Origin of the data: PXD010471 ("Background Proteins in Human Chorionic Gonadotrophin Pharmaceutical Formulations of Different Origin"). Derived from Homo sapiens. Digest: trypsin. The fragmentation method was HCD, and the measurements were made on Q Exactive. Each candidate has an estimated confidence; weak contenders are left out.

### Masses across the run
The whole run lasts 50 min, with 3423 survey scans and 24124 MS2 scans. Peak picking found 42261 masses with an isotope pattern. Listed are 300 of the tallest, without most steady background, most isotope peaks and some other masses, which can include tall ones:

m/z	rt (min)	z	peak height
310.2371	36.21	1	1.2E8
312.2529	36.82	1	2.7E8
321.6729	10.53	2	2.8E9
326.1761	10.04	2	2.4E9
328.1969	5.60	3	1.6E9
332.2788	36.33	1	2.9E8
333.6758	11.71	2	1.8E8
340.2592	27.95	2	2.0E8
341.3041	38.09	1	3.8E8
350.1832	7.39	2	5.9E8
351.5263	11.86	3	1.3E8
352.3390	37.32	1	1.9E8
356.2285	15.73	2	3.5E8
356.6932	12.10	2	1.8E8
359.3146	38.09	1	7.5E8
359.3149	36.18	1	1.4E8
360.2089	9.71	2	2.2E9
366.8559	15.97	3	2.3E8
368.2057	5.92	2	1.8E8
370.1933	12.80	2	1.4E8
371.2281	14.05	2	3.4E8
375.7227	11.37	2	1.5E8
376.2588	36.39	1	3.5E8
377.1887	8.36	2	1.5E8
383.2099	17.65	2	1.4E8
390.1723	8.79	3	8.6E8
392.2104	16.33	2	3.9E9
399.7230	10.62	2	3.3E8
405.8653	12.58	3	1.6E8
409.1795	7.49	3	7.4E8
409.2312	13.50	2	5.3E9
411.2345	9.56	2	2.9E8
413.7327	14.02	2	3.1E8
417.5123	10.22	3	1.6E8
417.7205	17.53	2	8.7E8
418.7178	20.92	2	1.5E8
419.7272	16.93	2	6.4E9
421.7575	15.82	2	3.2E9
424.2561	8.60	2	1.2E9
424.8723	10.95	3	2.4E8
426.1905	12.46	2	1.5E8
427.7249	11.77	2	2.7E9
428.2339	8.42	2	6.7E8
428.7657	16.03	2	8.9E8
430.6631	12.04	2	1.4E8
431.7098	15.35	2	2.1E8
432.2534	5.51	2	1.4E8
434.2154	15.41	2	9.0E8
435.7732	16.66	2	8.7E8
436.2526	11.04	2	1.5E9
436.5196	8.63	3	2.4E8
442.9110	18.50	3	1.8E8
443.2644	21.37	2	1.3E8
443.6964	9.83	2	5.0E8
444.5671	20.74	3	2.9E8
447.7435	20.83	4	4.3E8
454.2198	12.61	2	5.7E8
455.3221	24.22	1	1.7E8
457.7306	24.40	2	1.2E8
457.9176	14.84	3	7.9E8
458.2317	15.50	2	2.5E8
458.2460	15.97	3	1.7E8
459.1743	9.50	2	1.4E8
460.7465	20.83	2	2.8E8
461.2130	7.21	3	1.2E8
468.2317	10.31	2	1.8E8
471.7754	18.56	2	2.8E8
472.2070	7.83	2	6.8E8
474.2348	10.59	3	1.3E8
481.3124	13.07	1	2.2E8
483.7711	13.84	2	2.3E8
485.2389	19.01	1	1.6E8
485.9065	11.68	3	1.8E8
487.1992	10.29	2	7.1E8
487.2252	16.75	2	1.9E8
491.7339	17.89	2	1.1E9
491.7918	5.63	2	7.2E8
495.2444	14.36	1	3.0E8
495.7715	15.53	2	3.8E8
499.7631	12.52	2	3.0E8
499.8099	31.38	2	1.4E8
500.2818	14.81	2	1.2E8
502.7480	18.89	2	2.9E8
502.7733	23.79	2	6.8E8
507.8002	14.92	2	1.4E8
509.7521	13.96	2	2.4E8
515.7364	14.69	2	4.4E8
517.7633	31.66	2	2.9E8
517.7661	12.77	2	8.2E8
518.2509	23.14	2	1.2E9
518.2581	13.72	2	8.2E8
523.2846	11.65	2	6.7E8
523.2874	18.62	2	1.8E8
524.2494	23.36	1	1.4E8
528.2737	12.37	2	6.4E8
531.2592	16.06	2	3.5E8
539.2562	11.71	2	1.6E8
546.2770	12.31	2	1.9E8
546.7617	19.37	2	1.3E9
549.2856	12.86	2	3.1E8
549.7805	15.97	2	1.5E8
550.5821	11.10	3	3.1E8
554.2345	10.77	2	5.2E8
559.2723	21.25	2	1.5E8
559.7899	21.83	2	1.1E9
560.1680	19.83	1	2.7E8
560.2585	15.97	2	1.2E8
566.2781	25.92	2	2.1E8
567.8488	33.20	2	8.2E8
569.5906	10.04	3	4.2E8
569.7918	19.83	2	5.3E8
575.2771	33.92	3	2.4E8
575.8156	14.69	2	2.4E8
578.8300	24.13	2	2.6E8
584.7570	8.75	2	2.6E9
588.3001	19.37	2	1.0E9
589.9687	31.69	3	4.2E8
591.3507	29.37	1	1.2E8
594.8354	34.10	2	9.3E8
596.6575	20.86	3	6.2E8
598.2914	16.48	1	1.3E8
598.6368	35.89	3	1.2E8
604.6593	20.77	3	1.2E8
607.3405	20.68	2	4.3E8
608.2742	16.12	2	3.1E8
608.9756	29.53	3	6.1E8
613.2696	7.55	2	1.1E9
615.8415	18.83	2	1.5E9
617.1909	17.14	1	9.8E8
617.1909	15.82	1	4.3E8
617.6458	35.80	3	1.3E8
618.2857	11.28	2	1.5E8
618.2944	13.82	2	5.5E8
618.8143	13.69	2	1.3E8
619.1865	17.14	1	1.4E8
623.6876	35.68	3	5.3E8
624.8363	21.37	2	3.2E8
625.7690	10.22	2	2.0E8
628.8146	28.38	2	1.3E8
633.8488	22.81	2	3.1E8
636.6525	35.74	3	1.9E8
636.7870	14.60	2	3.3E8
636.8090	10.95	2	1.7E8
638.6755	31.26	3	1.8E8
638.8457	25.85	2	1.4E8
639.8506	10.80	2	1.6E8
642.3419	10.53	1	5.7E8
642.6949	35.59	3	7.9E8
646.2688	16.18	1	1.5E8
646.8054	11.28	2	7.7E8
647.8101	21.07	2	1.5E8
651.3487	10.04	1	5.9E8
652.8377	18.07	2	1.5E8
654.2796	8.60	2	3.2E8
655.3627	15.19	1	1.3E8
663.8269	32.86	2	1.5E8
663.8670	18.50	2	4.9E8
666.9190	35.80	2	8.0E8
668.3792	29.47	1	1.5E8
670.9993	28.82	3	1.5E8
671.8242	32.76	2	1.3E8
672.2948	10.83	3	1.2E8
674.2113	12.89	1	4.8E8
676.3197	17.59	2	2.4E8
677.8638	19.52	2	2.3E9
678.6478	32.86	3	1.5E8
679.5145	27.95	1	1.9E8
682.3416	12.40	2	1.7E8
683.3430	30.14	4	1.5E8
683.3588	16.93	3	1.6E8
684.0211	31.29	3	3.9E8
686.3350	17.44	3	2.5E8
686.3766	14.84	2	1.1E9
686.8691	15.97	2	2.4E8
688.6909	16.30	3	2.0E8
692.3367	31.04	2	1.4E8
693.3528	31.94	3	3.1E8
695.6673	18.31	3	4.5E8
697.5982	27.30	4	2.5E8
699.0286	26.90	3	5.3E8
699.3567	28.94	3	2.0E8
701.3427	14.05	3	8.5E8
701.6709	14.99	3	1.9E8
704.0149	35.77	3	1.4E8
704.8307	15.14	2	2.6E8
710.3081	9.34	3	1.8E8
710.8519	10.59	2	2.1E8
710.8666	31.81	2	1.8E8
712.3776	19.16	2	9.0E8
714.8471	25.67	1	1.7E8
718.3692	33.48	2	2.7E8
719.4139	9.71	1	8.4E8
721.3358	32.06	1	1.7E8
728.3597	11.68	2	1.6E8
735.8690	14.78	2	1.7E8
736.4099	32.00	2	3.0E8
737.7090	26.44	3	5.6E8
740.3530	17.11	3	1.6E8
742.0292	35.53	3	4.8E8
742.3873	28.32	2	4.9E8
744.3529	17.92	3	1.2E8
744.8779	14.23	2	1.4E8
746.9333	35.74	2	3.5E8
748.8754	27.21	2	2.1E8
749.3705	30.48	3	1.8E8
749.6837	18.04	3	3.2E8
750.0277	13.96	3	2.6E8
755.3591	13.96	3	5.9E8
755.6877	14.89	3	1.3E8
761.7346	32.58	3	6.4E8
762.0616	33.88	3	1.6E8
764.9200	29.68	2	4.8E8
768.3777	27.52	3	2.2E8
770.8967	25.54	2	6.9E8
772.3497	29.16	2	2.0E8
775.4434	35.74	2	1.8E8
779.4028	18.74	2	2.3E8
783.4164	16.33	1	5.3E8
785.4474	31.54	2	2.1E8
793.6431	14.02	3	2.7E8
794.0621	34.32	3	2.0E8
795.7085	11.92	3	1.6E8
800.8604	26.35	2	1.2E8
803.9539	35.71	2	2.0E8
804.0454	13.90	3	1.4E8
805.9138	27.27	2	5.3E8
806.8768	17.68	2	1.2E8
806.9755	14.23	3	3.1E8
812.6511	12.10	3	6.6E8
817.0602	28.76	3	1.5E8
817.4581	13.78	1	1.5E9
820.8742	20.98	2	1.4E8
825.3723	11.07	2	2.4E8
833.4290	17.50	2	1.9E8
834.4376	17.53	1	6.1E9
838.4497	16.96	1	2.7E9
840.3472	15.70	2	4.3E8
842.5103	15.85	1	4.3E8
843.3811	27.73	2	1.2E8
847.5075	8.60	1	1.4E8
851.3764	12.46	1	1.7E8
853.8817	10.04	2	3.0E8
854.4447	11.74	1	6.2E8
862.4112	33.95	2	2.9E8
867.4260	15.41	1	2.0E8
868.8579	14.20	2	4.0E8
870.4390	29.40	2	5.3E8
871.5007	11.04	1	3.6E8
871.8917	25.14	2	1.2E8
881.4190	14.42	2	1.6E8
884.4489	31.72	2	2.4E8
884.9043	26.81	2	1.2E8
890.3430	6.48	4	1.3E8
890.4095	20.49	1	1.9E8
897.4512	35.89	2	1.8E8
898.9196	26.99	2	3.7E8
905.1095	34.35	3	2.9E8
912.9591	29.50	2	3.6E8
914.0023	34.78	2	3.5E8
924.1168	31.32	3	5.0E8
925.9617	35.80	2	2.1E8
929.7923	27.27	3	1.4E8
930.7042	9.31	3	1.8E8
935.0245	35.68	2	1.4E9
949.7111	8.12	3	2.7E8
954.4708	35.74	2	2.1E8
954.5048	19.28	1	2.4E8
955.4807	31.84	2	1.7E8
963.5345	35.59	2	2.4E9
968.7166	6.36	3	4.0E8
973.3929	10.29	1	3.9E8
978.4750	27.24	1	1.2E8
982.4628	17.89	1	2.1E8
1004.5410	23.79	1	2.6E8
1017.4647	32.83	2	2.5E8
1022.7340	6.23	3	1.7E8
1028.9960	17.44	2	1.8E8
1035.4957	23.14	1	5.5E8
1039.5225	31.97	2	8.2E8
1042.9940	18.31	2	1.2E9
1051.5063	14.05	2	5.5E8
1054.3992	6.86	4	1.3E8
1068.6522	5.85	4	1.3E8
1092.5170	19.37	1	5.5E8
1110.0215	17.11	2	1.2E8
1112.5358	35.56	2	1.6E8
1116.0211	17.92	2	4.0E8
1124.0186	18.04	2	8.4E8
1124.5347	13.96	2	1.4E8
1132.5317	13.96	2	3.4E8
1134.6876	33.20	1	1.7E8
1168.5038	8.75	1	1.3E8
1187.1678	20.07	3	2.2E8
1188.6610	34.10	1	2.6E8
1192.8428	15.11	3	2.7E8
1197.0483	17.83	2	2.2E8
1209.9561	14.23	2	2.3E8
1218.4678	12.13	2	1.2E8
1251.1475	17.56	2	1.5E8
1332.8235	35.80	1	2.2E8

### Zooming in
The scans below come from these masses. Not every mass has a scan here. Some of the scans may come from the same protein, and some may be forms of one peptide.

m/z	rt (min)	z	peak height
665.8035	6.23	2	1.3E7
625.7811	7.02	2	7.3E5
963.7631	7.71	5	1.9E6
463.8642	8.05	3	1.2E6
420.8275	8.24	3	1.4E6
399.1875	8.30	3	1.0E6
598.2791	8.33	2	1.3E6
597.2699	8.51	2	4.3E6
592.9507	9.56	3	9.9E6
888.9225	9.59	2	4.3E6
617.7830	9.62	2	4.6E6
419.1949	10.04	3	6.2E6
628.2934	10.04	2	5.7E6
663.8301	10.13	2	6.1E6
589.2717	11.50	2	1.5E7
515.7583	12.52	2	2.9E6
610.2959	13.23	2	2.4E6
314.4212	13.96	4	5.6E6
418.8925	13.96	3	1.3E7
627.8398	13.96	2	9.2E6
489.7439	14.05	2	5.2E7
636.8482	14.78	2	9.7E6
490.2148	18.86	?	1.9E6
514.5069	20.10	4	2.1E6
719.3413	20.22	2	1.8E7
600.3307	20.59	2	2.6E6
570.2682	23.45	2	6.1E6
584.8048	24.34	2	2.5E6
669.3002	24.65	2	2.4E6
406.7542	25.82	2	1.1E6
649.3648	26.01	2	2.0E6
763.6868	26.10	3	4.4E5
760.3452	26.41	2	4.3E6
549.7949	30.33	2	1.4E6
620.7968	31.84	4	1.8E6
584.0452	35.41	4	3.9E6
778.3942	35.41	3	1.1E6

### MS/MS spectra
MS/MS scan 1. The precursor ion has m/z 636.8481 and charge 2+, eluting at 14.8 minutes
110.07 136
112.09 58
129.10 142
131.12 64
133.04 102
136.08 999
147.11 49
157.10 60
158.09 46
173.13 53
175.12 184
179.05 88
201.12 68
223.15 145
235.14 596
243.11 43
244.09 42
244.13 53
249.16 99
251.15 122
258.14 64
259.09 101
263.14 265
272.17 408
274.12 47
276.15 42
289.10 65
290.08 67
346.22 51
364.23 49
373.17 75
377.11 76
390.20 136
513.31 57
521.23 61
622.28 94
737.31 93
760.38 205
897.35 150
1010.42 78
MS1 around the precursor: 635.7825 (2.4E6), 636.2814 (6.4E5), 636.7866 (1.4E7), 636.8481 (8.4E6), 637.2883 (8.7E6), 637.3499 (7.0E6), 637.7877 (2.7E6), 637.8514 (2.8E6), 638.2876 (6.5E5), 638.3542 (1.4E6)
Sequences that fit:
1) GVSLRPIGASC[Carbamidomethyl]R | 90%
Protein: Liver-expressed antimicrobial peptide 2 (LEAP2, Q969E1)
Fragment ions: Imm-R-NH3 at 112.09, a2+ at 129.10, Imm-C(cam) at 133.04, b2+ at 157.10, y1-NH3+ at 158.09, y1+ at 175.12, b3+ at 244.13, b5+ at 513.31, y7+ at 760.38

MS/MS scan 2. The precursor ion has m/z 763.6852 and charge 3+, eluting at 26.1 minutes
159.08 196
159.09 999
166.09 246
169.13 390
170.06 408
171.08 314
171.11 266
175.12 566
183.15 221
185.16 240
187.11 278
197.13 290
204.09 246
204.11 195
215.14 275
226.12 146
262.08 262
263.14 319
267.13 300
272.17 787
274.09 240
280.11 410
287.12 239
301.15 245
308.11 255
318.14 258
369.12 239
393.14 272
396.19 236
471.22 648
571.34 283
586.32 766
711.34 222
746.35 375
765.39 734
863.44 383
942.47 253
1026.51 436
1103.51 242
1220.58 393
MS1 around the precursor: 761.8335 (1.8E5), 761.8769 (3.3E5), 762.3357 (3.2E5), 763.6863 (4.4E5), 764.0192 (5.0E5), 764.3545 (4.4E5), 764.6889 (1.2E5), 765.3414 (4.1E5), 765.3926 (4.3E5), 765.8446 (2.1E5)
Sequences that fit:
1) SAYNDVQYQGHYYEWLPR | 90%
Protein: ADAMTS-like protein 3 (ADAMTSL3, P82987)
Fragment ions: b2+ at 159.08, Imm-W at 159.09, y1+ at 175.12, y2+ at 272.17, int(YND) at 393.14, y4+ at 571.34, y6+ at 863.44, y7+ at 1026.51, y9+ at 1220.58

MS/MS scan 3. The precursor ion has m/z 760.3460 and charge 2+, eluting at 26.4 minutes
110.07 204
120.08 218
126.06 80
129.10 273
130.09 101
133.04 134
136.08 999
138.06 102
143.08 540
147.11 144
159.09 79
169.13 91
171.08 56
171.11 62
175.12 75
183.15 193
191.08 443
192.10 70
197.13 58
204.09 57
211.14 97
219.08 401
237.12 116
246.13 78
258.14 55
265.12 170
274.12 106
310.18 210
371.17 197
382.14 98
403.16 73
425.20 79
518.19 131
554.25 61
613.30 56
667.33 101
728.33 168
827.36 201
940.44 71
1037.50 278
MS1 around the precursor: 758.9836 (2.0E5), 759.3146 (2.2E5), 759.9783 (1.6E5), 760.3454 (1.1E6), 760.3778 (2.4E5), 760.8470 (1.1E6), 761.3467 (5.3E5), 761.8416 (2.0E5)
Sequences that fit:
1) SMYTPIC[Carbamidomethyl]LEDYK | 99%
Protein: Frizzled-8 (FZD8, Q9H461)
Fragment ions: y1-H2O+ at 129.10, y1-NH3+ at 130.09, Imm-C(cam) at 133.04, Imm-Y at 136.08, y1+ at 147.11, int(PI-CO) at 183.15, a2+ at 191.08, int(PI) at 211.14, b2+ at 219.08, int(YT-CO) at 237.12, int(IC[Carbamidomethyl]-CO) at 246.13, int(YT) at 265.12, int(IC[Carbamidomethyl]) at 274.12, y2+ at 310.18, int(PIC[Carbamidomethyl]) at 371.17, b3+ at 382.14, int(C[Carbamidomethyl]LE) at 403.16, y3+ at 425.20, int(C[Carbamidomethyl]LED) at 518.19, y4+ at 554.25, int(PIC[Carbamidomethyl]LE) at 613.30, y5+ at 667.33, int(PIC[Carbamidomethyl]LED) at 728.33, y6+ at 827.36, y7+ at 940.44, y8+ at 1037.50

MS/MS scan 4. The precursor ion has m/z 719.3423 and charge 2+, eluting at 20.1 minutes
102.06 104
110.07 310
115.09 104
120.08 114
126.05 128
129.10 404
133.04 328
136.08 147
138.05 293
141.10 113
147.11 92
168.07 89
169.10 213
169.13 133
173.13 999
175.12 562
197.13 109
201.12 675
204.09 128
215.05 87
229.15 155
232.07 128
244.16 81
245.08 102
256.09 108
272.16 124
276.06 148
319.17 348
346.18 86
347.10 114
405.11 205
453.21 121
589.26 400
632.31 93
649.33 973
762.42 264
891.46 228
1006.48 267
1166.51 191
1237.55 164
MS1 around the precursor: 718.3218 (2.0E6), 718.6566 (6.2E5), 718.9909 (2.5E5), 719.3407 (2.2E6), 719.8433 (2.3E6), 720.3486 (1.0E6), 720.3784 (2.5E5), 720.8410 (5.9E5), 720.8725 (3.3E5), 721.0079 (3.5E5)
Sequences that fit:
1) SLAC[Carbamidomethyl]DELPVYDR | 99%
Protein: Secreted frizzled-related protein 4 (SFRP4, Q6FHJ7)
Fragment ions: Imm-E at 102.06, Imm-C(cam) at 133.04, Imm-Y at 136.08, int(PV-CO) at 169.13, a2+ at 173.13, y1+ at 175.12, int(PV) at 197.13, b2+ at 201.12, int(AC[Carbamidomethyl]) at 232.07, a3+ at 244.16, int(DE) at 245.08, b3+ at 272.16, int(C[Carbamidomethyl]D) at 276.06, int(AC[Carbamidomethyl]D) at 347.10, int(C[Carbamidomethyl]DE) at 405.11, y3+ at 453.21, y5-NH3+ at 632.31, y5+ at 649.33, y6+ at 762.42, y7+ at 891.46, y8+ at 1006.48, y9+ at 1166.51, y10+ at 1237.55

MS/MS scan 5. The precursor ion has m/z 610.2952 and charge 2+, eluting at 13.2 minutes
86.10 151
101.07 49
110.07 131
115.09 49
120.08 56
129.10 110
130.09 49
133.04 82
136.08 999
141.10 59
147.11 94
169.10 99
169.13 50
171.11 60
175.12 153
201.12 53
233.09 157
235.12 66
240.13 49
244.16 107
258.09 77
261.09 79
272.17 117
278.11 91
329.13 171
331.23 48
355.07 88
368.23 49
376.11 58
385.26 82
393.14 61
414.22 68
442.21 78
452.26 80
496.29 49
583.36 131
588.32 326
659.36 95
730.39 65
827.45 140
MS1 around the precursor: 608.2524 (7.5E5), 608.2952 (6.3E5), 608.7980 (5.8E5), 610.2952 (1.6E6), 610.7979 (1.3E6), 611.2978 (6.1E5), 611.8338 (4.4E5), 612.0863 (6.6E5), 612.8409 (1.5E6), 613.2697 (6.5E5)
Sequences that fit:
1) YNDPAAPC[Carbamidomethyl]ALK | 99%
Protein: ADAMTS-like protein 3 (ADAMTSL3, P82987)
Fragment ions: Imm-L/I at 86.10, y1-H2O+ at 129.10, y1-NH3+ at 130.09, Imm-C(cam) at 133.04, Imm-Y at 136.08, int(PA-CO) at 141.10, y1+ at 147.11, int(PA) at 169.10, int(PAA) at 240.13, int(PC[Carbamidomethyl]) at 258.09, b2-NH3+ at 261.09, b2+ at 278.11, int(APC[Carbamidomethyl]) at 329.13, y3+ at 331.23, b3-NH3+ at 376.11, b3+ at 393.14, y8++ at 414.22, int(PC[Carbamidomethyl]AL) at 442.21, y5+ at 588.32, y6+ at 659.36, y7+ at 730.39, y8+ at 827.45

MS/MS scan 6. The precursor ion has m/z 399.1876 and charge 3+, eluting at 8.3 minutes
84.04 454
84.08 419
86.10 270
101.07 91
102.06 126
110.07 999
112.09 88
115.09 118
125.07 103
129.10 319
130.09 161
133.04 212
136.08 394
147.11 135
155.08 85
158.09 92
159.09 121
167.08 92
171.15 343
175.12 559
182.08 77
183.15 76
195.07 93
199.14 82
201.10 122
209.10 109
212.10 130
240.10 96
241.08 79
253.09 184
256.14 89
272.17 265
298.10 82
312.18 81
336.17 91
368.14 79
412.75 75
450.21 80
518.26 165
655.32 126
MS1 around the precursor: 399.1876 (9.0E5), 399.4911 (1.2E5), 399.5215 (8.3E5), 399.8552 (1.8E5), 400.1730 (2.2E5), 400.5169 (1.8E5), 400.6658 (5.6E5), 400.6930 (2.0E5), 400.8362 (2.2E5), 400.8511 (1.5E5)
Sequences that fit:
1) QEPWHGENAK | 90%
Protein: Semenogelin-1 (SEMG1, P04279)
Fragment ions: Imm-E-H2O at 84.04, Imm-K-NH3 at 84.08, a1+ at 101.07, Imm-E at 102.06, Imm-H at 110.07, y1-H2O+ at 129.10, y1-NH3+ at 130.09, y1+ at 147.11, Imm-W at 159.09, b2-H2O+ at 240.10, b2-NH3+ at 241.08, y5+ at 518.26, y6+ at 655.32

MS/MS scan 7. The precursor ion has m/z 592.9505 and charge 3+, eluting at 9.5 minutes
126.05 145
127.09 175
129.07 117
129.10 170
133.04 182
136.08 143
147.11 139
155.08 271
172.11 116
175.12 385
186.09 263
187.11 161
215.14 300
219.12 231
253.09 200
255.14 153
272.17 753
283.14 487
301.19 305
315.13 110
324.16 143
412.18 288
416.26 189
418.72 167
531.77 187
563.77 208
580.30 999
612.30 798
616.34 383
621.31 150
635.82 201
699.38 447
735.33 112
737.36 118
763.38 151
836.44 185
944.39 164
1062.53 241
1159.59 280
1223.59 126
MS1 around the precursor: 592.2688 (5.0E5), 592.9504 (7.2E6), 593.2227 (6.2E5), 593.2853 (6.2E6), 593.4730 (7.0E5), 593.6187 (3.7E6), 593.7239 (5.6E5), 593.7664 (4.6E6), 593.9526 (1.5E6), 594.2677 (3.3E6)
Sequences that fit:
1) AAPGQEPPEHM[Oxidation]AELQR | 90%
Protein: Sulfhydryl oxidase 1 (QSOX1, O00391)
Fragment ions: y1+ at 175.12, int(PGQ) at 283.14, int(GQE) at 315.13, int(EPP) at 324.16, int(PGQE) at 412.18, y3+ at 416.26, y9-CH4SO++ at 531.77, y9++ at 563.77, y10-CH4SO++ at 580.30, y10++ at 612.30, y5+ at 616.34, y6-CH4SO+ at 699.38, y6+ at 763.38, y7-CH4SO+ at 836.44, y9-CH4SO+ at 1062.53, y10-CH4SO+ at 1159.59, y10+ at 1223.59

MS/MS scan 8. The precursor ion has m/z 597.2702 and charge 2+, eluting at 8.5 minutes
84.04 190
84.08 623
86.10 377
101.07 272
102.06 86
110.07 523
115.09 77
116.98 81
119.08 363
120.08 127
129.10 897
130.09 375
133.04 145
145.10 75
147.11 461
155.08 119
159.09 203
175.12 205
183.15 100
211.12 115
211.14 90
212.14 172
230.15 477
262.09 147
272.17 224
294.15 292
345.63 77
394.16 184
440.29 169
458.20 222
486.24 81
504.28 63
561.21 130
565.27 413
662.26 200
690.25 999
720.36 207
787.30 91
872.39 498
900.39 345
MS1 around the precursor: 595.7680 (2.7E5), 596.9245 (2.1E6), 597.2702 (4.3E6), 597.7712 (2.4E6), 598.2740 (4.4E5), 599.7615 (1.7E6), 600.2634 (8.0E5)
Sequences that fit:
1) ARDDCEPLM[Oxidation]K | 99%
Protein: Secreted frizzled-related protein 4 (SFRP4, Q6FHJ7)
Fragment ions: Imm-E-H2O at 84.04, Imm-K-NH3 at 84.08, Imm-L/I at 86.10, Imm-E at 102.06, y1-H2O+ at 129.10, y1-NH3+ at 130.09, y1+ at 147.11, b2-NH3+ at 211.12, y2-CH4SO+ at 230.15, y2+ at 294.15, b6++ at 345.63, b7++ at 394.16, y4-CH4SO+ at 440.29, b4+ at 458.20, y4+ at 504.28, b5+ at 561.21, precursor-CH4SO++ at 565.27, a6+ at 662.26, b6+ at 690.25, b7+ at 787.30, a8+ at 872.39, b8+ at 900.39

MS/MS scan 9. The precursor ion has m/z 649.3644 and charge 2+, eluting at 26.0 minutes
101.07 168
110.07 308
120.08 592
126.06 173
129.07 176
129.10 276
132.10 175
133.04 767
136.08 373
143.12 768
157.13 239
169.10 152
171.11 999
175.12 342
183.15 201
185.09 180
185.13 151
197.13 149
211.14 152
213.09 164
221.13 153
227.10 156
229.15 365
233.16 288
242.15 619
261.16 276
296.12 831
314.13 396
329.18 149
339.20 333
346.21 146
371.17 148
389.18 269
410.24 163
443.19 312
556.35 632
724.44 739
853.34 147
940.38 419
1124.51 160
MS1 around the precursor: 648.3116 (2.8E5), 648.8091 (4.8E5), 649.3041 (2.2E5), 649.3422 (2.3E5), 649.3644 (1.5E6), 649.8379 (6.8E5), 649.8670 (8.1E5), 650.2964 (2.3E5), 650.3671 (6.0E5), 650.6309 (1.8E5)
Sequences that fit:
1) DPTFIPAPIQAK | 90%
Protein: Angiotensinogen (AGT, P01019)
Fragment ions: Imm-Q at 101.07, Imm-F at 120.08, y1-H2O+ at 129.10, a2+ at 185.09, b2+ at 213.09, b3-H2O+ at 296.12, b3+ at 314.13, y3-NH3+ at 329.18, int(PIQ) at 339.20, y3+ at 346.21, int(APIQ) at 410.24, b4-H2O+ at 443.19, y5+ at 556.35, y7+ at 724.44

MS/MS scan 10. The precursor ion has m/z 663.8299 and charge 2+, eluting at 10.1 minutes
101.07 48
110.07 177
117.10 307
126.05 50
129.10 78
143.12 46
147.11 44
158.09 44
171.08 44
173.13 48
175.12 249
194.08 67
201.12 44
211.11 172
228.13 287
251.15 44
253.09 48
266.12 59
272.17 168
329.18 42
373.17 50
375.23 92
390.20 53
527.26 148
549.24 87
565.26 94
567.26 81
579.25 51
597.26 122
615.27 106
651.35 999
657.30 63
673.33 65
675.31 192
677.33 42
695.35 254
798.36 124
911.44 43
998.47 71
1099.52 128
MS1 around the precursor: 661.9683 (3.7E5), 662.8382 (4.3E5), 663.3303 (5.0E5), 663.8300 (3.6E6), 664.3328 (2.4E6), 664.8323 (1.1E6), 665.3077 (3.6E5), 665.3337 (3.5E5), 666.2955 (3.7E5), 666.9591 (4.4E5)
Sequences that fit:
1) VQTSLCPAHQDK | 99%
Protein: Semenogelin-1 (SEMG1, P04279)
Fragment ions: Imm-Q at 101.07, Imm-H at 110.07, y1-H2O+ at 129.10, y1+ at 147.11, b2-NH3+ at 211.11, b2+ at 228.13, b3+ at 329.18, y3-NH3+ at 373.17, y3+ at 390.20, y4+ at 527.26, int(PAHQD) at 549.24, y6-H2O+ at 677.33, y6+ at 695.35, y7+ at 798.36, y8+ at 911.44, y9+ at 998.47, y10+ at 1099.52

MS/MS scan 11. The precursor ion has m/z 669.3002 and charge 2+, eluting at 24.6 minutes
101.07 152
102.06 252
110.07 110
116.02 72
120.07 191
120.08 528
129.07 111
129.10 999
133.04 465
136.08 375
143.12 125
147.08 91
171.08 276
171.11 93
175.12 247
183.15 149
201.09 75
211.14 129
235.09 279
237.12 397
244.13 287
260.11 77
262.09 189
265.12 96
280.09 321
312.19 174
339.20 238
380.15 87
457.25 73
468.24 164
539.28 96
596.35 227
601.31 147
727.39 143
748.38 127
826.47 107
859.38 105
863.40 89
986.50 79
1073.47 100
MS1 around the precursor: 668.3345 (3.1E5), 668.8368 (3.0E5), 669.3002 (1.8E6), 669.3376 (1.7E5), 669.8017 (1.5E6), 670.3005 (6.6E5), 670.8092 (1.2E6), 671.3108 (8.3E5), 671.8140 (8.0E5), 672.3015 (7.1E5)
Sequences that fit:
1) TYDVYC[Carbamidomethyl]FVDR | 55%
Protein: Aggrecan core protein (ACAN, P16112), if the peptide is right
Fragment ions: Imm-F at 120.08, Imm-C(cam) at 133.04, Imm-Y at 136.08, y1+ at 175.12, a2+ at 237.12, b2+ at 265.12, b3+ at 380.15, y6+ at 859.38, y8+ at 1073.47

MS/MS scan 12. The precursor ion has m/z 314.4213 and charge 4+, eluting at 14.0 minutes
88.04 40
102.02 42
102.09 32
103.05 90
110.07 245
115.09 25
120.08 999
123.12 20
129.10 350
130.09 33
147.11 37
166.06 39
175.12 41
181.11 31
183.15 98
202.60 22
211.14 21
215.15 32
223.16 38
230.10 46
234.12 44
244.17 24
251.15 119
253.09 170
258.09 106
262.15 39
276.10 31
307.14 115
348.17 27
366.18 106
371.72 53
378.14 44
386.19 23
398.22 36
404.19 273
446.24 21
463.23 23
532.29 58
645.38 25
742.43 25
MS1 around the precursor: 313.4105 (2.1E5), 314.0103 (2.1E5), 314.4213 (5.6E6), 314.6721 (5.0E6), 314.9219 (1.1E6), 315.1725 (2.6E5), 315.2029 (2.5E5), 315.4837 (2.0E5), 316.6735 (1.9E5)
Sequences that fit:
1) FLHDPIKPC[Carbamidomethyl]K | 99%
Protein: Secreted frizzled-related protein 4 (SFRP4, Q6FHJ7)
Fragment ions: Imm-D at 88.04, Imm-H at 110.07, Imm-F at 120.08, y1-H2O+ at 129.10, y1-NH3+ at 130.09, y1+ at 147.11, int(PI-CO) at 183.15, y3++ at 202.60, int(PI) at 211.14, int(LH-CO) at 223.16, int(PC[Carbamidomethyl]-CO) at 230.10, int(LH) at 251.15, int(HD) at 253.09, int(PC[Carbamidomethyl]) at 258.09, y2+ at 307.14, int(LHD) at 366.18, y6++ at 371.72, y3-H2O+ at 386.19, b3+ at 398.22, y3+ at 404.19, int(LHDP) at 463.23, y4+ at 532.29, y5+ at 645.38, y6+ at 742.43

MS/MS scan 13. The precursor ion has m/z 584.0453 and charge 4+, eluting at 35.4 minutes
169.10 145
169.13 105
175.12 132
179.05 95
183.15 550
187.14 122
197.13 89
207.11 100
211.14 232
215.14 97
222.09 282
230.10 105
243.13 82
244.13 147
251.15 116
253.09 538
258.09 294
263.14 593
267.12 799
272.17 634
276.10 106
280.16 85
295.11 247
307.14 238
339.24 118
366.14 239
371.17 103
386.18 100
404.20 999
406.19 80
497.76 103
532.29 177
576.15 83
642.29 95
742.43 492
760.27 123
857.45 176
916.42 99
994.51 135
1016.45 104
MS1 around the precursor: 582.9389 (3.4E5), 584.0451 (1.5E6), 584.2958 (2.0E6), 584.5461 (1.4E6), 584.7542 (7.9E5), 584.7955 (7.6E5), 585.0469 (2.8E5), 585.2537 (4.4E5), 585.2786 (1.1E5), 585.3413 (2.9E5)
Relative to scan 12, the neutral mass is about 1078.50 Da heavier. The peaks in common include that scan's y2+, y3+, y4+ and y6+.
Sequences that fit:
1) MYAPIC[Carbamidomethyl]TLEFLHDPIKPC[Carbamidomethyl]K | 90%
Protein: Secreted frizzled-related protein 4 (SFRP4, Q6FHJ7)
Fragment ions: a2+ at 267.12, b2+ at 295.11, y2+ at 307.14, int(PIK) at 339.24, b3+ at 366.14, int(PIC[Carbamidomethyl]) at 371.17, y3-H2O+ at 386.18, y3+ at 404.20, y8++ at 497.76, y4+ at 532.29, y6+ at 742.43, y7+ at 857.45, y8+ at 994.51

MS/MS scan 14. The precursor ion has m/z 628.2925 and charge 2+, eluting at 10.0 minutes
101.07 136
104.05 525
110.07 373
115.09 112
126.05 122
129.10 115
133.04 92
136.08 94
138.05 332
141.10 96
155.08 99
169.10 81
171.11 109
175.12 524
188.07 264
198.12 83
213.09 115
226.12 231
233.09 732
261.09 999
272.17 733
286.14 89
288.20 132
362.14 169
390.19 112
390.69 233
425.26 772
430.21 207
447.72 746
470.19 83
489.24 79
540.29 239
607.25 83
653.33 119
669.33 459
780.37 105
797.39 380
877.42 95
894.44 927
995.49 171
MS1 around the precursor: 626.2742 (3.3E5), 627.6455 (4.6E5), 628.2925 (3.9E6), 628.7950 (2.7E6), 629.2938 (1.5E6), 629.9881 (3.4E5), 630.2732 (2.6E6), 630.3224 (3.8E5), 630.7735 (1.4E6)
Sequences that fit:
1) METPQEDHLR | 99%
Protein: CD83 antigen (CD83, Q01151)
Fragment ions: Imm-Q at 101.07, Imm-M at 104.05, Imm-H at 110.07, y1+ at 175.12, int(PQ-CO) at 198.12, int(PQ) at 226.12, a2+ at 233.09, b2+ at 261.09, y2+ at 288.20, b3+ at 362.14, y6-H2O++ at 390.19, y6-NH3++ at 390.69, y3+ at 425.26, y7++ at 447.72, int(PQED) at 470.19, y8-H2O++ at 489.24, y4+ at 540.29, int(PQEDH) at 607.25, y5+ at 669.33, y6-NH3+ at 780.37, y6+ at 797.39, y7-NH3+ at 877.42, y7+ at 894.44, y8+ at 995.49

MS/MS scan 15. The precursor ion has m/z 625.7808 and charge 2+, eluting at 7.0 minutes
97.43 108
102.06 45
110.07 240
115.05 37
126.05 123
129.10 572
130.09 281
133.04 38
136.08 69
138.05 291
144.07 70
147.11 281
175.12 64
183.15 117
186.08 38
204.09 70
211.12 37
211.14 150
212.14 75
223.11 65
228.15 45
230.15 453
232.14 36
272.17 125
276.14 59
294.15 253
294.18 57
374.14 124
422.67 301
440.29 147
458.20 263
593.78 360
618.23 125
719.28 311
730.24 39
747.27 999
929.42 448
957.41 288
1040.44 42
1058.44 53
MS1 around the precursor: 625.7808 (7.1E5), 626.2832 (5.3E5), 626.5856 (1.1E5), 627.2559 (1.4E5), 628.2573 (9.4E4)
Against scan 8, the neutral mass is about 57.02 Da heavier. Recurring here: scan 8's b4+, y1+ and y2+. Moved by the same mass, divided by the ion's charge: scan 8's b5+ to 618.23, b6+ to 747.27, b6++ to 374.14, b7++ to 422.67, b8+ to 957.41.
Sequences that fit:
1) ARDDC[Carbamidomethyl]EPLM[Oxidation]K | 99%
Protein: Secreted frizzled-related protein 4 (SFRP4, Q6FHJ7)
Fragment ions: Imm-E at 102.06, y1-H2O+ at 129.10, y1-NH3+ at 130.09, Imm-C(cam) at 133.04, y1+ at 147.11, int(PL-CO) at 183.15, b2-NH3+ at 211.12, int(PL) at 211.14, b2+ at 228.15, y2-CH4SO+ at 230.15, y2-H2O+ at 276.14, y2+ at 294.15, b6++ at 374.14, b7++ at 422.67, y4-CH4SO+ at 440.29, b4+ at 458.20, precursor-CH4SO++ at 593.78, b5+ at 618.23, a6+ at 719.28, b6-NH3+ at 730.24, b6+ at 747.27, a8+ at 929.42, b8+ at 957.41

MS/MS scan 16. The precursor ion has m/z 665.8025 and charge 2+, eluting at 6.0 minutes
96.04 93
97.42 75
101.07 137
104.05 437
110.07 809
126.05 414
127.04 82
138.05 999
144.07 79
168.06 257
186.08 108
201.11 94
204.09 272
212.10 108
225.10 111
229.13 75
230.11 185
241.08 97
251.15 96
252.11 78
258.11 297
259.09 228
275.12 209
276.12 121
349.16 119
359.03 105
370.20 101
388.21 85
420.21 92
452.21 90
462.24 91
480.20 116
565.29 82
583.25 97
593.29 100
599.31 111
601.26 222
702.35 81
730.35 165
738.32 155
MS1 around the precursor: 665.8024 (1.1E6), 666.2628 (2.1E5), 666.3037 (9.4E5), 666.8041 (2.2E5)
Sequences that fit:
1) MPNHLHHSTQE | 75%
Protein: Secreted frizzled-related protein 4 (SFRP4, Q6FHJ7), if the peptide is right
Fragment ions: Imm-Q at 101.07, Imm-M at 104.05, Imm-H at 110.07, a2+ at 201.11, y2-H2O+ at 258.11, y2-NH3+ at 259.09, y2+ at 276.12, int(PNH) at 349.16, int(HLH) at 388.21, a4+ at 452.21, int(PNHL) at 462.24, b4+ at 480.20, a5+ at 565.29, y5-H2O+ at 583.25, b5+ at 593.29, int(PNHLH) at 599.31, y5+ at 601.26, a6+ at 702.35, b6+ at 730.35, y6+ at 738.32

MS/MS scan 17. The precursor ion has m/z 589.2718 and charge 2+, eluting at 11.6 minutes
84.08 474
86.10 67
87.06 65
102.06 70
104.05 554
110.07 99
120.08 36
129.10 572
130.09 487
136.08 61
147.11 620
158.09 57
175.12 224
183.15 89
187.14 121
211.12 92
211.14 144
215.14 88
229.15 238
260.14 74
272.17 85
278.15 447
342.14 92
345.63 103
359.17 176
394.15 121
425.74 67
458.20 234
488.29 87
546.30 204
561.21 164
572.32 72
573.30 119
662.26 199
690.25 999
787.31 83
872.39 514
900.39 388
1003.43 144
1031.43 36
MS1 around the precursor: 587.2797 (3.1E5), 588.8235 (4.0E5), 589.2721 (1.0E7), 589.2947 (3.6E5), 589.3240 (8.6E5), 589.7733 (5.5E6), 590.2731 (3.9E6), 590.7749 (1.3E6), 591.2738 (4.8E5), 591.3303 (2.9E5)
Against scan 8, this peptide measures about 16.00 Da lighter. Recurring here: scan 8's b4+, b5+, b6+, b6++, b7+, b7++, b8+ and y1+. Shifted by that mass: scan 8's y2+ to 278.15, y4+ to 488.29.
Sequences that fit:
1) ARDDCEPLMK | 99%
Protein: Secreted frizzled-related protein 4 (SFRP4, Q6FHJ7)
Fragment ions: Imm-K-NH3 at 84.08, Imm-L/I at 86.10, Imm-E at 102.06, Imm-M at 104.05, y1-H2O+ at 129.10, y1-NH3+ at 130.09, y1+ at 147.11, int(PL-CO) at 183.15, b2-NH3+ at 211.12, int(PL) at 211.14, y2-H2O+ at 260.14, y2+ at 278.15, b6++ at 345.63, b7++ at 394.15, b4+ at 458.20, y4+ at 488.29, b5+ at 561.21, a6+ at 662.26, b6+ at 690.25, b7+ at 787.31, a8+ at 872.39, b8+ at 900.39, a9+ at 1003.43, b9+ at 1031.43

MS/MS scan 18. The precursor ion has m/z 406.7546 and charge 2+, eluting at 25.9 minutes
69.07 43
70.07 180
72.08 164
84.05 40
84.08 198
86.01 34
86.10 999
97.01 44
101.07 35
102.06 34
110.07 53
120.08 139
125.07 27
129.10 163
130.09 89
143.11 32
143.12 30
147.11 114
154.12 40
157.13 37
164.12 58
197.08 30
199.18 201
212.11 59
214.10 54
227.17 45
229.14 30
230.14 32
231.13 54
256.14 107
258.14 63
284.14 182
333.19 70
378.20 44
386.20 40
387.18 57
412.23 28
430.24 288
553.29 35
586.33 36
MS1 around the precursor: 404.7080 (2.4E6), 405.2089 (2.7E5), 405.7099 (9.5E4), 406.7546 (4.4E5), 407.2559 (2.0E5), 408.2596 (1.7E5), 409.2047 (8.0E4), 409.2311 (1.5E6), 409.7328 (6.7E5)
Sequences that fit:
1) ILGVPWK | 90%
Protein: Angiotensinogen (AGT, P01019)
Fragment ions: Imm-P at 70.07, Imm-V at 72.08, Imm-K-NH3 at 84.08, Imm-L/I at 86.10, y1-H2O+ at 129.10, y1-NH3+ at 130.09, y1+ at 147.11, a2+ at 199.18, b2+ at 227.17, int(PW-CO) at 256.14, int(PW) at 284.14, y2+ at 333.19, y3-H2O+ at 412.23, y3+ at 430.24, y5+ at 586.33

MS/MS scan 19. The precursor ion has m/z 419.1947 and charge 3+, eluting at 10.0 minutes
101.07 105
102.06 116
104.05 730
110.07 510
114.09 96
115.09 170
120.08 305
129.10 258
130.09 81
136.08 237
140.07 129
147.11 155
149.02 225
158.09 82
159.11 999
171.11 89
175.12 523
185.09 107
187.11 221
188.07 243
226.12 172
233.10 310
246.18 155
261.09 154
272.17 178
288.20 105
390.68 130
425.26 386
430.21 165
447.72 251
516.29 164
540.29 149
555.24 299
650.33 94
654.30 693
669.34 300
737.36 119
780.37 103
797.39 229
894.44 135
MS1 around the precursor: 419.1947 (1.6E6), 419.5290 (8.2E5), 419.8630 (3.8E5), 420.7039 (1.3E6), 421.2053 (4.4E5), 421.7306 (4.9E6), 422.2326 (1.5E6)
The same neutral mass as scan 14, in a different charge state and at about the same time. Shared peaks include that scan's y1+, y2+, y3+, y4+, y5+, y6+, y7+ and y7++.
Sequences that fit:
1) METPQEDHLR | 99%
Protein: CD83 antigen (CD83, Q01151)
Fragment ions: Imm-Q at 101.07, Imm-E at 102.06, Imm-M at 104.05, Imm-H at 110.07, y1-NH3+ at 158.09, y1+ at 175.12, int(PQ) at 226.12, a2+ at 233.10, b2+ at 261.09, y2+ at 288.20, y6-NH3++ at 390.68, y3+ at 425.26, y7++ at 447.72, y4+ at 540.29, y5+ at 669.34, y6-NH3+ at 780.37, y6+ at 797.39, y7+ at 894.44

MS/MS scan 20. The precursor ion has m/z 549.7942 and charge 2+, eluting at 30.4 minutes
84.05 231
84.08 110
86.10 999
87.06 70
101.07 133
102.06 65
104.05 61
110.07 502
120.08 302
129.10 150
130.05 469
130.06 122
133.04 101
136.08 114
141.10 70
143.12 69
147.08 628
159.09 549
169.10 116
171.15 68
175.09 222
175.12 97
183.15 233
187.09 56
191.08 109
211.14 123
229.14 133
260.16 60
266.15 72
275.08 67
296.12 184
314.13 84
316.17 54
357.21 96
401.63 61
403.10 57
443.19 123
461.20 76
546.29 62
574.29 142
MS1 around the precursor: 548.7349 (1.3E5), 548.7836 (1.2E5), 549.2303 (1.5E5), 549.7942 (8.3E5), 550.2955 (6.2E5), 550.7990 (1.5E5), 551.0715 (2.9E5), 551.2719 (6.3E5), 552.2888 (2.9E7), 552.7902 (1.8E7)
Sequences that fit:
1) DPTFIPAPIQ | 99%
Protein: Angiotensinogen (AGT, P01019)
Fragment ions: Imm-Q-NH3 at 84.05, Imm-L/I at 86.10, Imm-Q at 101.07, Imm-F at 120.08, y1-NH3+ at 130.05, int(PA-CO) at 141.10, y1+ at 147.08, int(PA) at 169.10, int(IP-CO) at 183.15, int(IP) at 211.14, y2+ at 260.16, int(PAP) at 266.15, b3-H2O+ at 296.12, b3+ at 314.13, y3+ at 357.21, b4-H2O+ at 443.19, b4+ at 461.20, a5+ at 546.29, b5+ at 574.29

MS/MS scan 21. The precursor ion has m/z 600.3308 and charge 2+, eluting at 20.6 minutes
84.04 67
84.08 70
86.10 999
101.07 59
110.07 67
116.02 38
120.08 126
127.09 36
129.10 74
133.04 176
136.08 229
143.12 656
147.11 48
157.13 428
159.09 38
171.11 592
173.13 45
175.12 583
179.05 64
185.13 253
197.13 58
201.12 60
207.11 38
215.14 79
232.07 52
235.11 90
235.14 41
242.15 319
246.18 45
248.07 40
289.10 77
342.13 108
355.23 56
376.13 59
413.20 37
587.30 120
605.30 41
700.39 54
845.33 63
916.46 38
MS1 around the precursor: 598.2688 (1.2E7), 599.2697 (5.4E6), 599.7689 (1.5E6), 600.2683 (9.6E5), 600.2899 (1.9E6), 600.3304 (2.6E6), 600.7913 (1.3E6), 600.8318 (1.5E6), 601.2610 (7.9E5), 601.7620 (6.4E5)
Sequences that fit:
1) AIVTDLPEDVK | 85%
Protein: Secreted frizzled-related protein 4 (SFRP4, Q6FHJ7)
Fragment ions: Imm-E-H2O at 84.04, Imm-K-NH3 at 84.08, Imm-L/I at 86.10, y1-H2O+ at 129.10, y1+ at 147.11, a2+ at 157.13, b2+ at 185.13, y2+ at 246.18, int(PED) at 342.13, y5+ at 587.30, y6+ at 700.39, y8+ at 916.46

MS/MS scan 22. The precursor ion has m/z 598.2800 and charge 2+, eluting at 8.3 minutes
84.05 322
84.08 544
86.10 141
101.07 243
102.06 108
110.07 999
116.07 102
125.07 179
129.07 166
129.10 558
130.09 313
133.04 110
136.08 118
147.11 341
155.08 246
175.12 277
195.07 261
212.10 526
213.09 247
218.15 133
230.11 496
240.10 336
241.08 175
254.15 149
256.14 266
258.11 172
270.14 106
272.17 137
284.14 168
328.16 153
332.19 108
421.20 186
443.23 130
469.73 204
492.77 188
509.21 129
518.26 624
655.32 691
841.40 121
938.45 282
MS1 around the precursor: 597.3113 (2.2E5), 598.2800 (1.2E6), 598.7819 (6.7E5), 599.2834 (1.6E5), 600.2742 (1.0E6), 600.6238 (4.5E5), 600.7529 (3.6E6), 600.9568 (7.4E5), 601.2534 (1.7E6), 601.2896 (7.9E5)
The same neutral mass as scan 6, in a different charge state and at about the same time. Shared peaks include that scan's y1+, y5+ and y6+.
Sequences that fit:
1) QEPWHGENAK | 99%
Protein: Semenogelin-1 (SEMG1, P04279)
Fragment ions: Imm-E-H2O at 84.05, Imm-K-NH3 at 84.08, a1+ at 101.07, Imm-E at 102.06, Imm-H at 110.07, y1-H2O+ at 129.10, y1-NH3+ at 130.09, y1+ at 147.11, y2+ at 218.15, a2+ at 230.11, b2-H2O+ at 240.10, b2-NH3+ at 241.08, int(PW-CO) at 256.14, b2+ at 258.11, int(PW) at 284.14, y6++ at 328.16, y3+ at 332.19, y7++ at 421.20, y4-H2O+ at 443.23, y8++ at 469.73, y5+ at 518.26, y6+ at 655.32, y7+ at 841.40, y8+ at 938.45

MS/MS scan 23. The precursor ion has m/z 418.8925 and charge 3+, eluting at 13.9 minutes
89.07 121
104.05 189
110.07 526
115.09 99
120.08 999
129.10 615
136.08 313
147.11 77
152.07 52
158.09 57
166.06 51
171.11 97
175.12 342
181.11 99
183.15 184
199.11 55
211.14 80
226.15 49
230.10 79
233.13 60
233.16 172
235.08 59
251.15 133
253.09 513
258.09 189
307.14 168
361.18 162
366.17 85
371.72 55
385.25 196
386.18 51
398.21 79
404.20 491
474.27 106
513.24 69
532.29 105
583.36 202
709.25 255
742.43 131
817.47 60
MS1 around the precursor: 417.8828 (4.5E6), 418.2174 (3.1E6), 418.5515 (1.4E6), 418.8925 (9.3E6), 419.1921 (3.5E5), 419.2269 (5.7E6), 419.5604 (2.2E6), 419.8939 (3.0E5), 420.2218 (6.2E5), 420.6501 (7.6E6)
Same neutral mass as scan 12, in a different charge state and at about the same time. Shared peaks include scan 12's b3+, y1+, y2+, y3+, y4+, y6+ and y6++.
Sequences that fit:
1) FLHDPIKPC[Carbamidomethyl]K | 99%
Protein: Secreted frizzled-related protein 4 (SFRP4, Q6FHJ7)
Fragment ions: Imm-H at 110.07, Imm-F at 120.08, y1-H2O+ at 129.10, y1+ at 147.11, a2+ at 233.16, y2+ at 307.14, int(LHD) at 366.17, y6++ at 371.72, y3-H2O+ at 386.18, b3+ at 398.21, y3+ at 404.20, b4+ at 513.24, y4+ at 532.29, y6+ at 742.43

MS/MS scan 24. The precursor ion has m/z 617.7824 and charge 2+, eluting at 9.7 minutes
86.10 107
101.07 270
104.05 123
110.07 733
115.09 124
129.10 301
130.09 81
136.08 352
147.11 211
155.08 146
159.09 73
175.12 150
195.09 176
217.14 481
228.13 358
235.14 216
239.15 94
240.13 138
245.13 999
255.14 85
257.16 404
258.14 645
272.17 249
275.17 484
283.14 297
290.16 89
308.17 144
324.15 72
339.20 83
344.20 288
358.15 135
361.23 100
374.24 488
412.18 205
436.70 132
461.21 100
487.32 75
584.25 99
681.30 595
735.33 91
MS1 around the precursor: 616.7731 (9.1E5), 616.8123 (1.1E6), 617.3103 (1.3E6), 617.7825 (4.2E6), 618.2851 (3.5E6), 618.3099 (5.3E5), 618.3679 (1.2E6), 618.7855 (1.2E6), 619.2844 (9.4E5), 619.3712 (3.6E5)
Sequences that fit:
1) AAPGQEPPEHMA | 70%
Protein: Sulfhydryl oxidase 1 (QSOX1, O00391), if the peptide is right
Fragment ions: Imm-Q at 101.07, Imm-M at 104.05, Imm-H at 110.07, a2+ at 115.09, b3+ at 240.13, y3+ at 358.15, y5+ at 584.25, y6+ at 681.30

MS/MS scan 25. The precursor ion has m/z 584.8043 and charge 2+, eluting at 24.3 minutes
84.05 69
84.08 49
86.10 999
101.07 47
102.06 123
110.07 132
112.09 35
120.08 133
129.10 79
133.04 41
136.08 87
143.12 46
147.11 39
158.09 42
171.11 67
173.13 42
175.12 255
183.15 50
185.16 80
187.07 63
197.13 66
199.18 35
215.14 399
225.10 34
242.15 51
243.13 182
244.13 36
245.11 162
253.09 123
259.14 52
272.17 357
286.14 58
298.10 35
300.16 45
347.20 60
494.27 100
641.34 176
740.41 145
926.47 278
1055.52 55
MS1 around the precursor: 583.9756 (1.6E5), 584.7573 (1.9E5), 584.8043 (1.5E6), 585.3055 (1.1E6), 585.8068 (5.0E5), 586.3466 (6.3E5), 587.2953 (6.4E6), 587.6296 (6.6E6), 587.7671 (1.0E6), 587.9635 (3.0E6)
Sequences that fit:
1) LEGEVFFATR | 99%
Protein: Aggrecan core protein (ACAN, P16112)
Fragment ions: Imm-E-H2O at 84.05, Imm-L/I at 86.10, Imm-E at 102.06, Imm-R-NH3 at 112.09, Imm-F at 120.08, y1-NH3+ at 158.09, y1+ at 175.12, int(EG) at 187.07, a2+ at 215.14, b2+ at 243.13, y2-NH3+ at 259.14, int(GEV) at 286.14, b3+ at 300.16, y3+ at 347.20, y4+ at 494.27, y5+ at 641.34, y6+ at 740.41, y8+ at 926.47, y9+ at 1055.52

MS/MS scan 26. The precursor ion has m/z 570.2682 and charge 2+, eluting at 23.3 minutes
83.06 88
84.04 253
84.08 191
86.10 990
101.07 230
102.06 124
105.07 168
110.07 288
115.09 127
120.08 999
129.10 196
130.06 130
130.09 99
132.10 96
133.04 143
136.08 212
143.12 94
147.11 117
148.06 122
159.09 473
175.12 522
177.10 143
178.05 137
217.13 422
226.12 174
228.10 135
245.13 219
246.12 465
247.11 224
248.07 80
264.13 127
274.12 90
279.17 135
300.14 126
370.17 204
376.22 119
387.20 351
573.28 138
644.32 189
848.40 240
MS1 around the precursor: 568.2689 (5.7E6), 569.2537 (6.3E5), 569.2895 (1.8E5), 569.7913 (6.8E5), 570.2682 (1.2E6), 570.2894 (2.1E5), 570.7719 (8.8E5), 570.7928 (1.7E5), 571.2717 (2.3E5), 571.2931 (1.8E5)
Sequences that fit:
1) QYGFAWPDR | 99%
Protein: Frizzled-8 (FZD8, Q9H461)
Fragment ions: Imm-Q-NH3 at 84.04, a1+ at 101.07, Imm-F at 120.08, Imm-Y at 136.08, Imm-W at 159.09, y1+ at 175.12, a2+ at 264.13, b2-H2O+ at 274.12, y3-NH3+ at 370.17, y3+ at 387.20, y4+ at 573.28, y5+ at 644.32, y7+ at 848.40

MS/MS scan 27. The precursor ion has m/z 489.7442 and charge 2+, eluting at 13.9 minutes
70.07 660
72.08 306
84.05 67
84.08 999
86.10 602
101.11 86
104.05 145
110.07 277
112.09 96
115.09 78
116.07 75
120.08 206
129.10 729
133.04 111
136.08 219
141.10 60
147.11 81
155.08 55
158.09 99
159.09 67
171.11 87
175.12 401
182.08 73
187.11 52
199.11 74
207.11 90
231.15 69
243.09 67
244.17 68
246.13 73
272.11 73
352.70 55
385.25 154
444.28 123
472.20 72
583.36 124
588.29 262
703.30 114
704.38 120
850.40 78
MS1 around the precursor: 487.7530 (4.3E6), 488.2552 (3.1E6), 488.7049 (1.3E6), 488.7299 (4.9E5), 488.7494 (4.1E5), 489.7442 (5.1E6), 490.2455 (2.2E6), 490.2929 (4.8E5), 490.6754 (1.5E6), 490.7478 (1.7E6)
Sequences that fit:
1) KFDVPCGGR | 65%
Protein: Collagen alpha-2(IV) chain (COL4A2, P08572), if the peptide is right
Fragment ions: Imm-P at 70.07, Imm-V at 72.08, Imm-K-NH3 at 84.08, a1+ at 101.11, Imm-R-NH3 at 112.09, Imm-F at 120.08, y1-NH3+ at 158.09, y1+ at 175.12, y5-NH3+ at 472.20, y6+ at 588.29, y8+ at 850.40

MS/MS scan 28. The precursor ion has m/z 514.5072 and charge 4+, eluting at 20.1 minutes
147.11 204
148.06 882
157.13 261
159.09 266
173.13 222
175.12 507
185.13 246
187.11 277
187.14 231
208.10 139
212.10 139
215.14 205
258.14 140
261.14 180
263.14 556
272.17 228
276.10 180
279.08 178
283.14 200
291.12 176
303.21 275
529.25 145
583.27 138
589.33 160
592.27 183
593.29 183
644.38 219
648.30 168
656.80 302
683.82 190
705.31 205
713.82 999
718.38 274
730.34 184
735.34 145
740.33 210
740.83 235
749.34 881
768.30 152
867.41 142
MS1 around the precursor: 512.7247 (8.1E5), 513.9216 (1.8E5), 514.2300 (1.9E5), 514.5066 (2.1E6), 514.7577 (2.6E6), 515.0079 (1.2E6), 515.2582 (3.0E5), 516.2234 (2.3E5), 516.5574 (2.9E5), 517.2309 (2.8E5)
Sequences that fit:
1) MPNHLHHSTQENAILAIE | 99%
Protein: Secreted frizzled-related protein 4 (SFRP4, Q6FHJ7)
Fragment ions: y1+ at 148.06, int(AI-CO) at 157.13, int(AI) at 185.13, int(PN) at 212.10, y2+ at 261.14, b10-H2O++ at 583.27, b10++ at 592.27, b5+ at 593.29, b11++ at 656.80, b12-NH3++ at 705.31, b12++ at 713.82, b6+ at 730.34, b13-H2O++ at 740.33, b13-NH3++ at 740.83, b13++ at 749.34, b7+ at 867.41

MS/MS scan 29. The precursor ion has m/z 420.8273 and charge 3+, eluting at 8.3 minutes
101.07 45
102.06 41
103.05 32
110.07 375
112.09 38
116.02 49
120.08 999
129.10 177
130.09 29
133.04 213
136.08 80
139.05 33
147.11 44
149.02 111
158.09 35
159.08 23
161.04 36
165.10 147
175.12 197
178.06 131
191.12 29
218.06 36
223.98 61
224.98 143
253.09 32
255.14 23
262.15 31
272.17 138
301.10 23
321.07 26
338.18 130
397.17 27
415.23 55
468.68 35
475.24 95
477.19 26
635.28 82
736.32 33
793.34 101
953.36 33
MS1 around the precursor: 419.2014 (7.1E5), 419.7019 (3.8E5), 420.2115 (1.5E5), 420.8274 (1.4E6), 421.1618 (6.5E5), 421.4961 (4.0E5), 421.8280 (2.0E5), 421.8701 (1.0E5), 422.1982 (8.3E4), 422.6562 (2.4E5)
Sequences that fit:
1) FC[Carbamidomethyl]C[Carbamidomethyl]GTC[Carbamidomethyl]HYR | 99%
Protein: Protein shisa-7 (SHISA7, A6NL88)
Fragment ions: Imm-H at 110.07, Imm-R-NH3 at 112.09, Imm-F at 120.08, Imm-C(cam) at 133.04, Imm-Y at 136.08, y1-NH3+ at 158.09, int(GT) at 159.08, y1+ at 175.12, int(C[Carbamidomethyl]G) at 218.06, int(C[Carbamidomethyl]C[Carbamidomethyl]) at 321.07, y2+ at 338.18, y6++ at 397.17, y7-NH3++ at 468.68, y3+ at 475.24, y7++ at 477.19, y4+ at 635.28, y5+ at 736.32, y6+ at 793.34, y7+ at 953.36

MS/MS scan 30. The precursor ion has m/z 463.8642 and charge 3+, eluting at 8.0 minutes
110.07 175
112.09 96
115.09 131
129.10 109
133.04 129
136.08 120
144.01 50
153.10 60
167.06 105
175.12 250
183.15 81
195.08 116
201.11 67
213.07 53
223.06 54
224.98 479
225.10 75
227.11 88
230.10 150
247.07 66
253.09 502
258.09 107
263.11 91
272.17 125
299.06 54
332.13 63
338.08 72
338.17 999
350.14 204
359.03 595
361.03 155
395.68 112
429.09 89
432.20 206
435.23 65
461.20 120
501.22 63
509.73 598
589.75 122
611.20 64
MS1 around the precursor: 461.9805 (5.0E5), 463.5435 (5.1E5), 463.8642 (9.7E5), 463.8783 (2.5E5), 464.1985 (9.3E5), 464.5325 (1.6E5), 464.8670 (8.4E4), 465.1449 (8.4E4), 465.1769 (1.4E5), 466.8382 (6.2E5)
Sequences that fit:
1) NPC[Carbamidomethyl]PMDSRPC[Carbamidomethyl]R | 99%
Protein: Fibulin-7 (FBLN7, Q53RD9)
Fragment ions: Imm-R-NH3 at 112.09, Imm-C(cam) at 133.04, y1+ at 175.12, b2-NH3+ at 195.08, y5++ at 338.17, y6++ at 395.68, y3+ at 432.20, y7++ at 461.20, y8-NH3++ at 501.22, y8++ at 509.73, y9++ at 589.75

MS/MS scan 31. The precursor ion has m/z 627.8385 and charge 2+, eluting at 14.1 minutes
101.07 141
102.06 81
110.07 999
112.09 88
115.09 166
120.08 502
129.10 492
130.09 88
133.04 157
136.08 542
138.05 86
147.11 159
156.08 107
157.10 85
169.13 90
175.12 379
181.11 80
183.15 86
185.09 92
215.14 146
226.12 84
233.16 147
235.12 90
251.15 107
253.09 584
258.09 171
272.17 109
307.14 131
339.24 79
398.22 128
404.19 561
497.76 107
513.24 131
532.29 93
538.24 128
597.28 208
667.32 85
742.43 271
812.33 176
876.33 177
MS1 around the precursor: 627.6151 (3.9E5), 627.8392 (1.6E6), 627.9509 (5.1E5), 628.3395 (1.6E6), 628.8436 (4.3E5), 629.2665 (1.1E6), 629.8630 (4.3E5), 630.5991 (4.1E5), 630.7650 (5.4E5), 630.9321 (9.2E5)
The same neutral mass as scan 12, in a different charge state and at about the same time. Shared peaks include that scan's b3+, y1+, y2+, y3+, y4+ and y6+.
Sequences that fit:
1) FLHDPIKPC[Carbamidomethyl]K | 99%
Protein: Secreted frizzled-related protein 4 (SFRP4, Q6FHJ7)
Fragment ions: Imm-H at 110.07, Imm-F at 120.08, y1-H2O+ at 129.10, y1-NH3+ at 130.09, Imm-C(cam) at 133.04, y1+ at 147.11, a2+ at 233.16, int(LH) at 251.15, int(HD) at 253.09, int(PC[Carbamidomethyl]) at 258.09, y2+ at 307.14, int(PIK) at 339.24, b3+ at 398.22, y3+ at 404.19, y8++ at 497.76, b4+ at 513.24, y4+ at 532.29, y6+ at 742.43

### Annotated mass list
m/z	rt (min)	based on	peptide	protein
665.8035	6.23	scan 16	MPNHLHHSTQE (uncertain)	SFRP4, if the peptide is right
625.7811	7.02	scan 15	ARDDC[Carbamidomethyl]EPLM[Oxidation]K	SFRP4
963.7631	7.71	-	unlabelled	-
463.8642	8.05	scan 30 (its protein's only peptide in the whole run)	NPC[Carbamidomethyl]PMDSRPC[Carbamidomethyl]R	FBLN7 (rests on one peptide)
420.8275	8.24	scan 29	FC[Carbamidomethyl]C[Carbamidomethyl]GTC[Carbamidomethyl]HYR	SHISA7
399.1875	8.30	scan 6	QEPWHGENAK	SEMG1
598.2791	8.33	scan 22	QEPWHGENAK	SEMG1
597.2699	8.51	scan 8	ARDDCEPLM[Oxidation]K	SFRP4
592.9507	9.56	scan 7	AAPGQEPPEHM[Oxidation]AELQR	QSOX1
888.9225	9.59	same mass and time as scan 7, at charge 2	AAPGQEPPEHM[Oxidation]AELQR	QSOX1
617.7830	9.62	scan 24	AAPGQEPPEHMA (uncertain)	QSOX1, if the peptide is right
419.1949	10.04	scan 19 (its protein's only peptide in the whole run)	METPQEDHLR	CD83 (rests on one peptide)
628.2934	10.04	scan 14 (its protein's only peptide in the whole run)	METPQEDHLR	CD83 (rests on one peptide)
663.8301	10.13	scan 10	VQTSLCPAHQDK	SEMG1
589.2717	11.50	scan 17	ARDDCEPLMK	SFRP4
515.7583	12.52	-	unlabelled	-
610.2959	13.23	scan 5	YNDPAAPC[Carbamidomethyl]ALK	ADAMTSL3
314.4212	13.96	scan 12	FLHDPIKPC[Carbamidomethyl]K	SFRP4
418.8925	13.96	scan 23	FLHDPIKPC[Carbamidomethyl]K	SFRP4
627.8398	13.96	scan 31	FLHDPIKPC[Carbamidomethyl]K	SFRP4
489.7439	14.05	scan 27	KFDVPCGGR (uncertain)	COL4A2, if the peptide is right
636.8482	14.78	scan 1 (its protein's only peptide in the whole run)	GVSLRPIGASC[Carbamidomethyl]R	LEAP2 (rests on one peptide)
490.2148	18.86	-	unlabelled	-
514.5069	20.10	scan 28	MPNHLHHSTQENAILAIE	SFRP4
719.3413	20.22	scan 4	SLAC[Carbamidomethyl]DELPVYDR	SFRP4
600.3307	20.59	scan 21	AIVTDLPEDVK	SFRP4
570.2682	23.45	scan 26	QYGFAWPDR	FZD8
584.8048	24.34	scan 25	LEGEVFFATR	ACAN
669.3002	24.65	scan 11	TYDVYC[Carbamidomethyl]FVDR (uncertain)	ACAN, if the peptide is right
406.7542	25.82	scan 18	ILGVPWK	AGT
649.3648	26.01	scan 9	DPTFIPAPIQAK	AGT
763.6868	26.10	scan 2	SAYNDVQYQGHYYEWLPR	ADAMTSL3
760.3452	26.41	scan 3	SMYTPIC[Carbamidomethyl]LEDYK	FZD8
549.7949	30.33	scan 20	DPTFIPAPIQ	AGT
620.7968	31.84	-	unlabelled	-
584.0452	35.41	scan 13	MYAPIC[Carbamidomethyl]TLEFLHDPIKPC[Carbamidomethyl]K	SFRP4
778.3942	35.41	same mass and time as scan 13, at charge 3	MYAPIC[Carbamidomethyl]TLEFLHDPIKPC[Carbamidomethyl]K	SFRP4

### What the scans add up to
- Scans 2 and 5: 2 peptides of ADAMTS-like protein 3 (ADAMTSL3, P82987). These scans cover residues 136-164 of its 1691 residues.
- Scans 3 and 26: 2 peptides of Frizzled-8 (FZD8, Q9H461). These scans cover residues 90-101 and 124-132 of its 694 residues.
- Scans 4, 8, 12, 13, 15, 17, 21, 23, 28 and 31: 6 peptides of Secreted frizzled-related protein 4 (SFRP4, Q6FHJ7). These scans cover residues 42-59, 80-98, 104-113, 122-133 and 141-151 of its 346 residues. Scan 16 may belong here too.
- Scans 6, 10 and 22: 2 peptides of Semenogelin-1 (SEMG1, P04279). These scans cover residues 234-245 and 395-404 of its 462 residues.
- Scans 9, 18 and 20: 3 peptides of Angiotensinogen (AGT, P01019). These scans cover residues 55-66 and 152-158 of its 476 residues.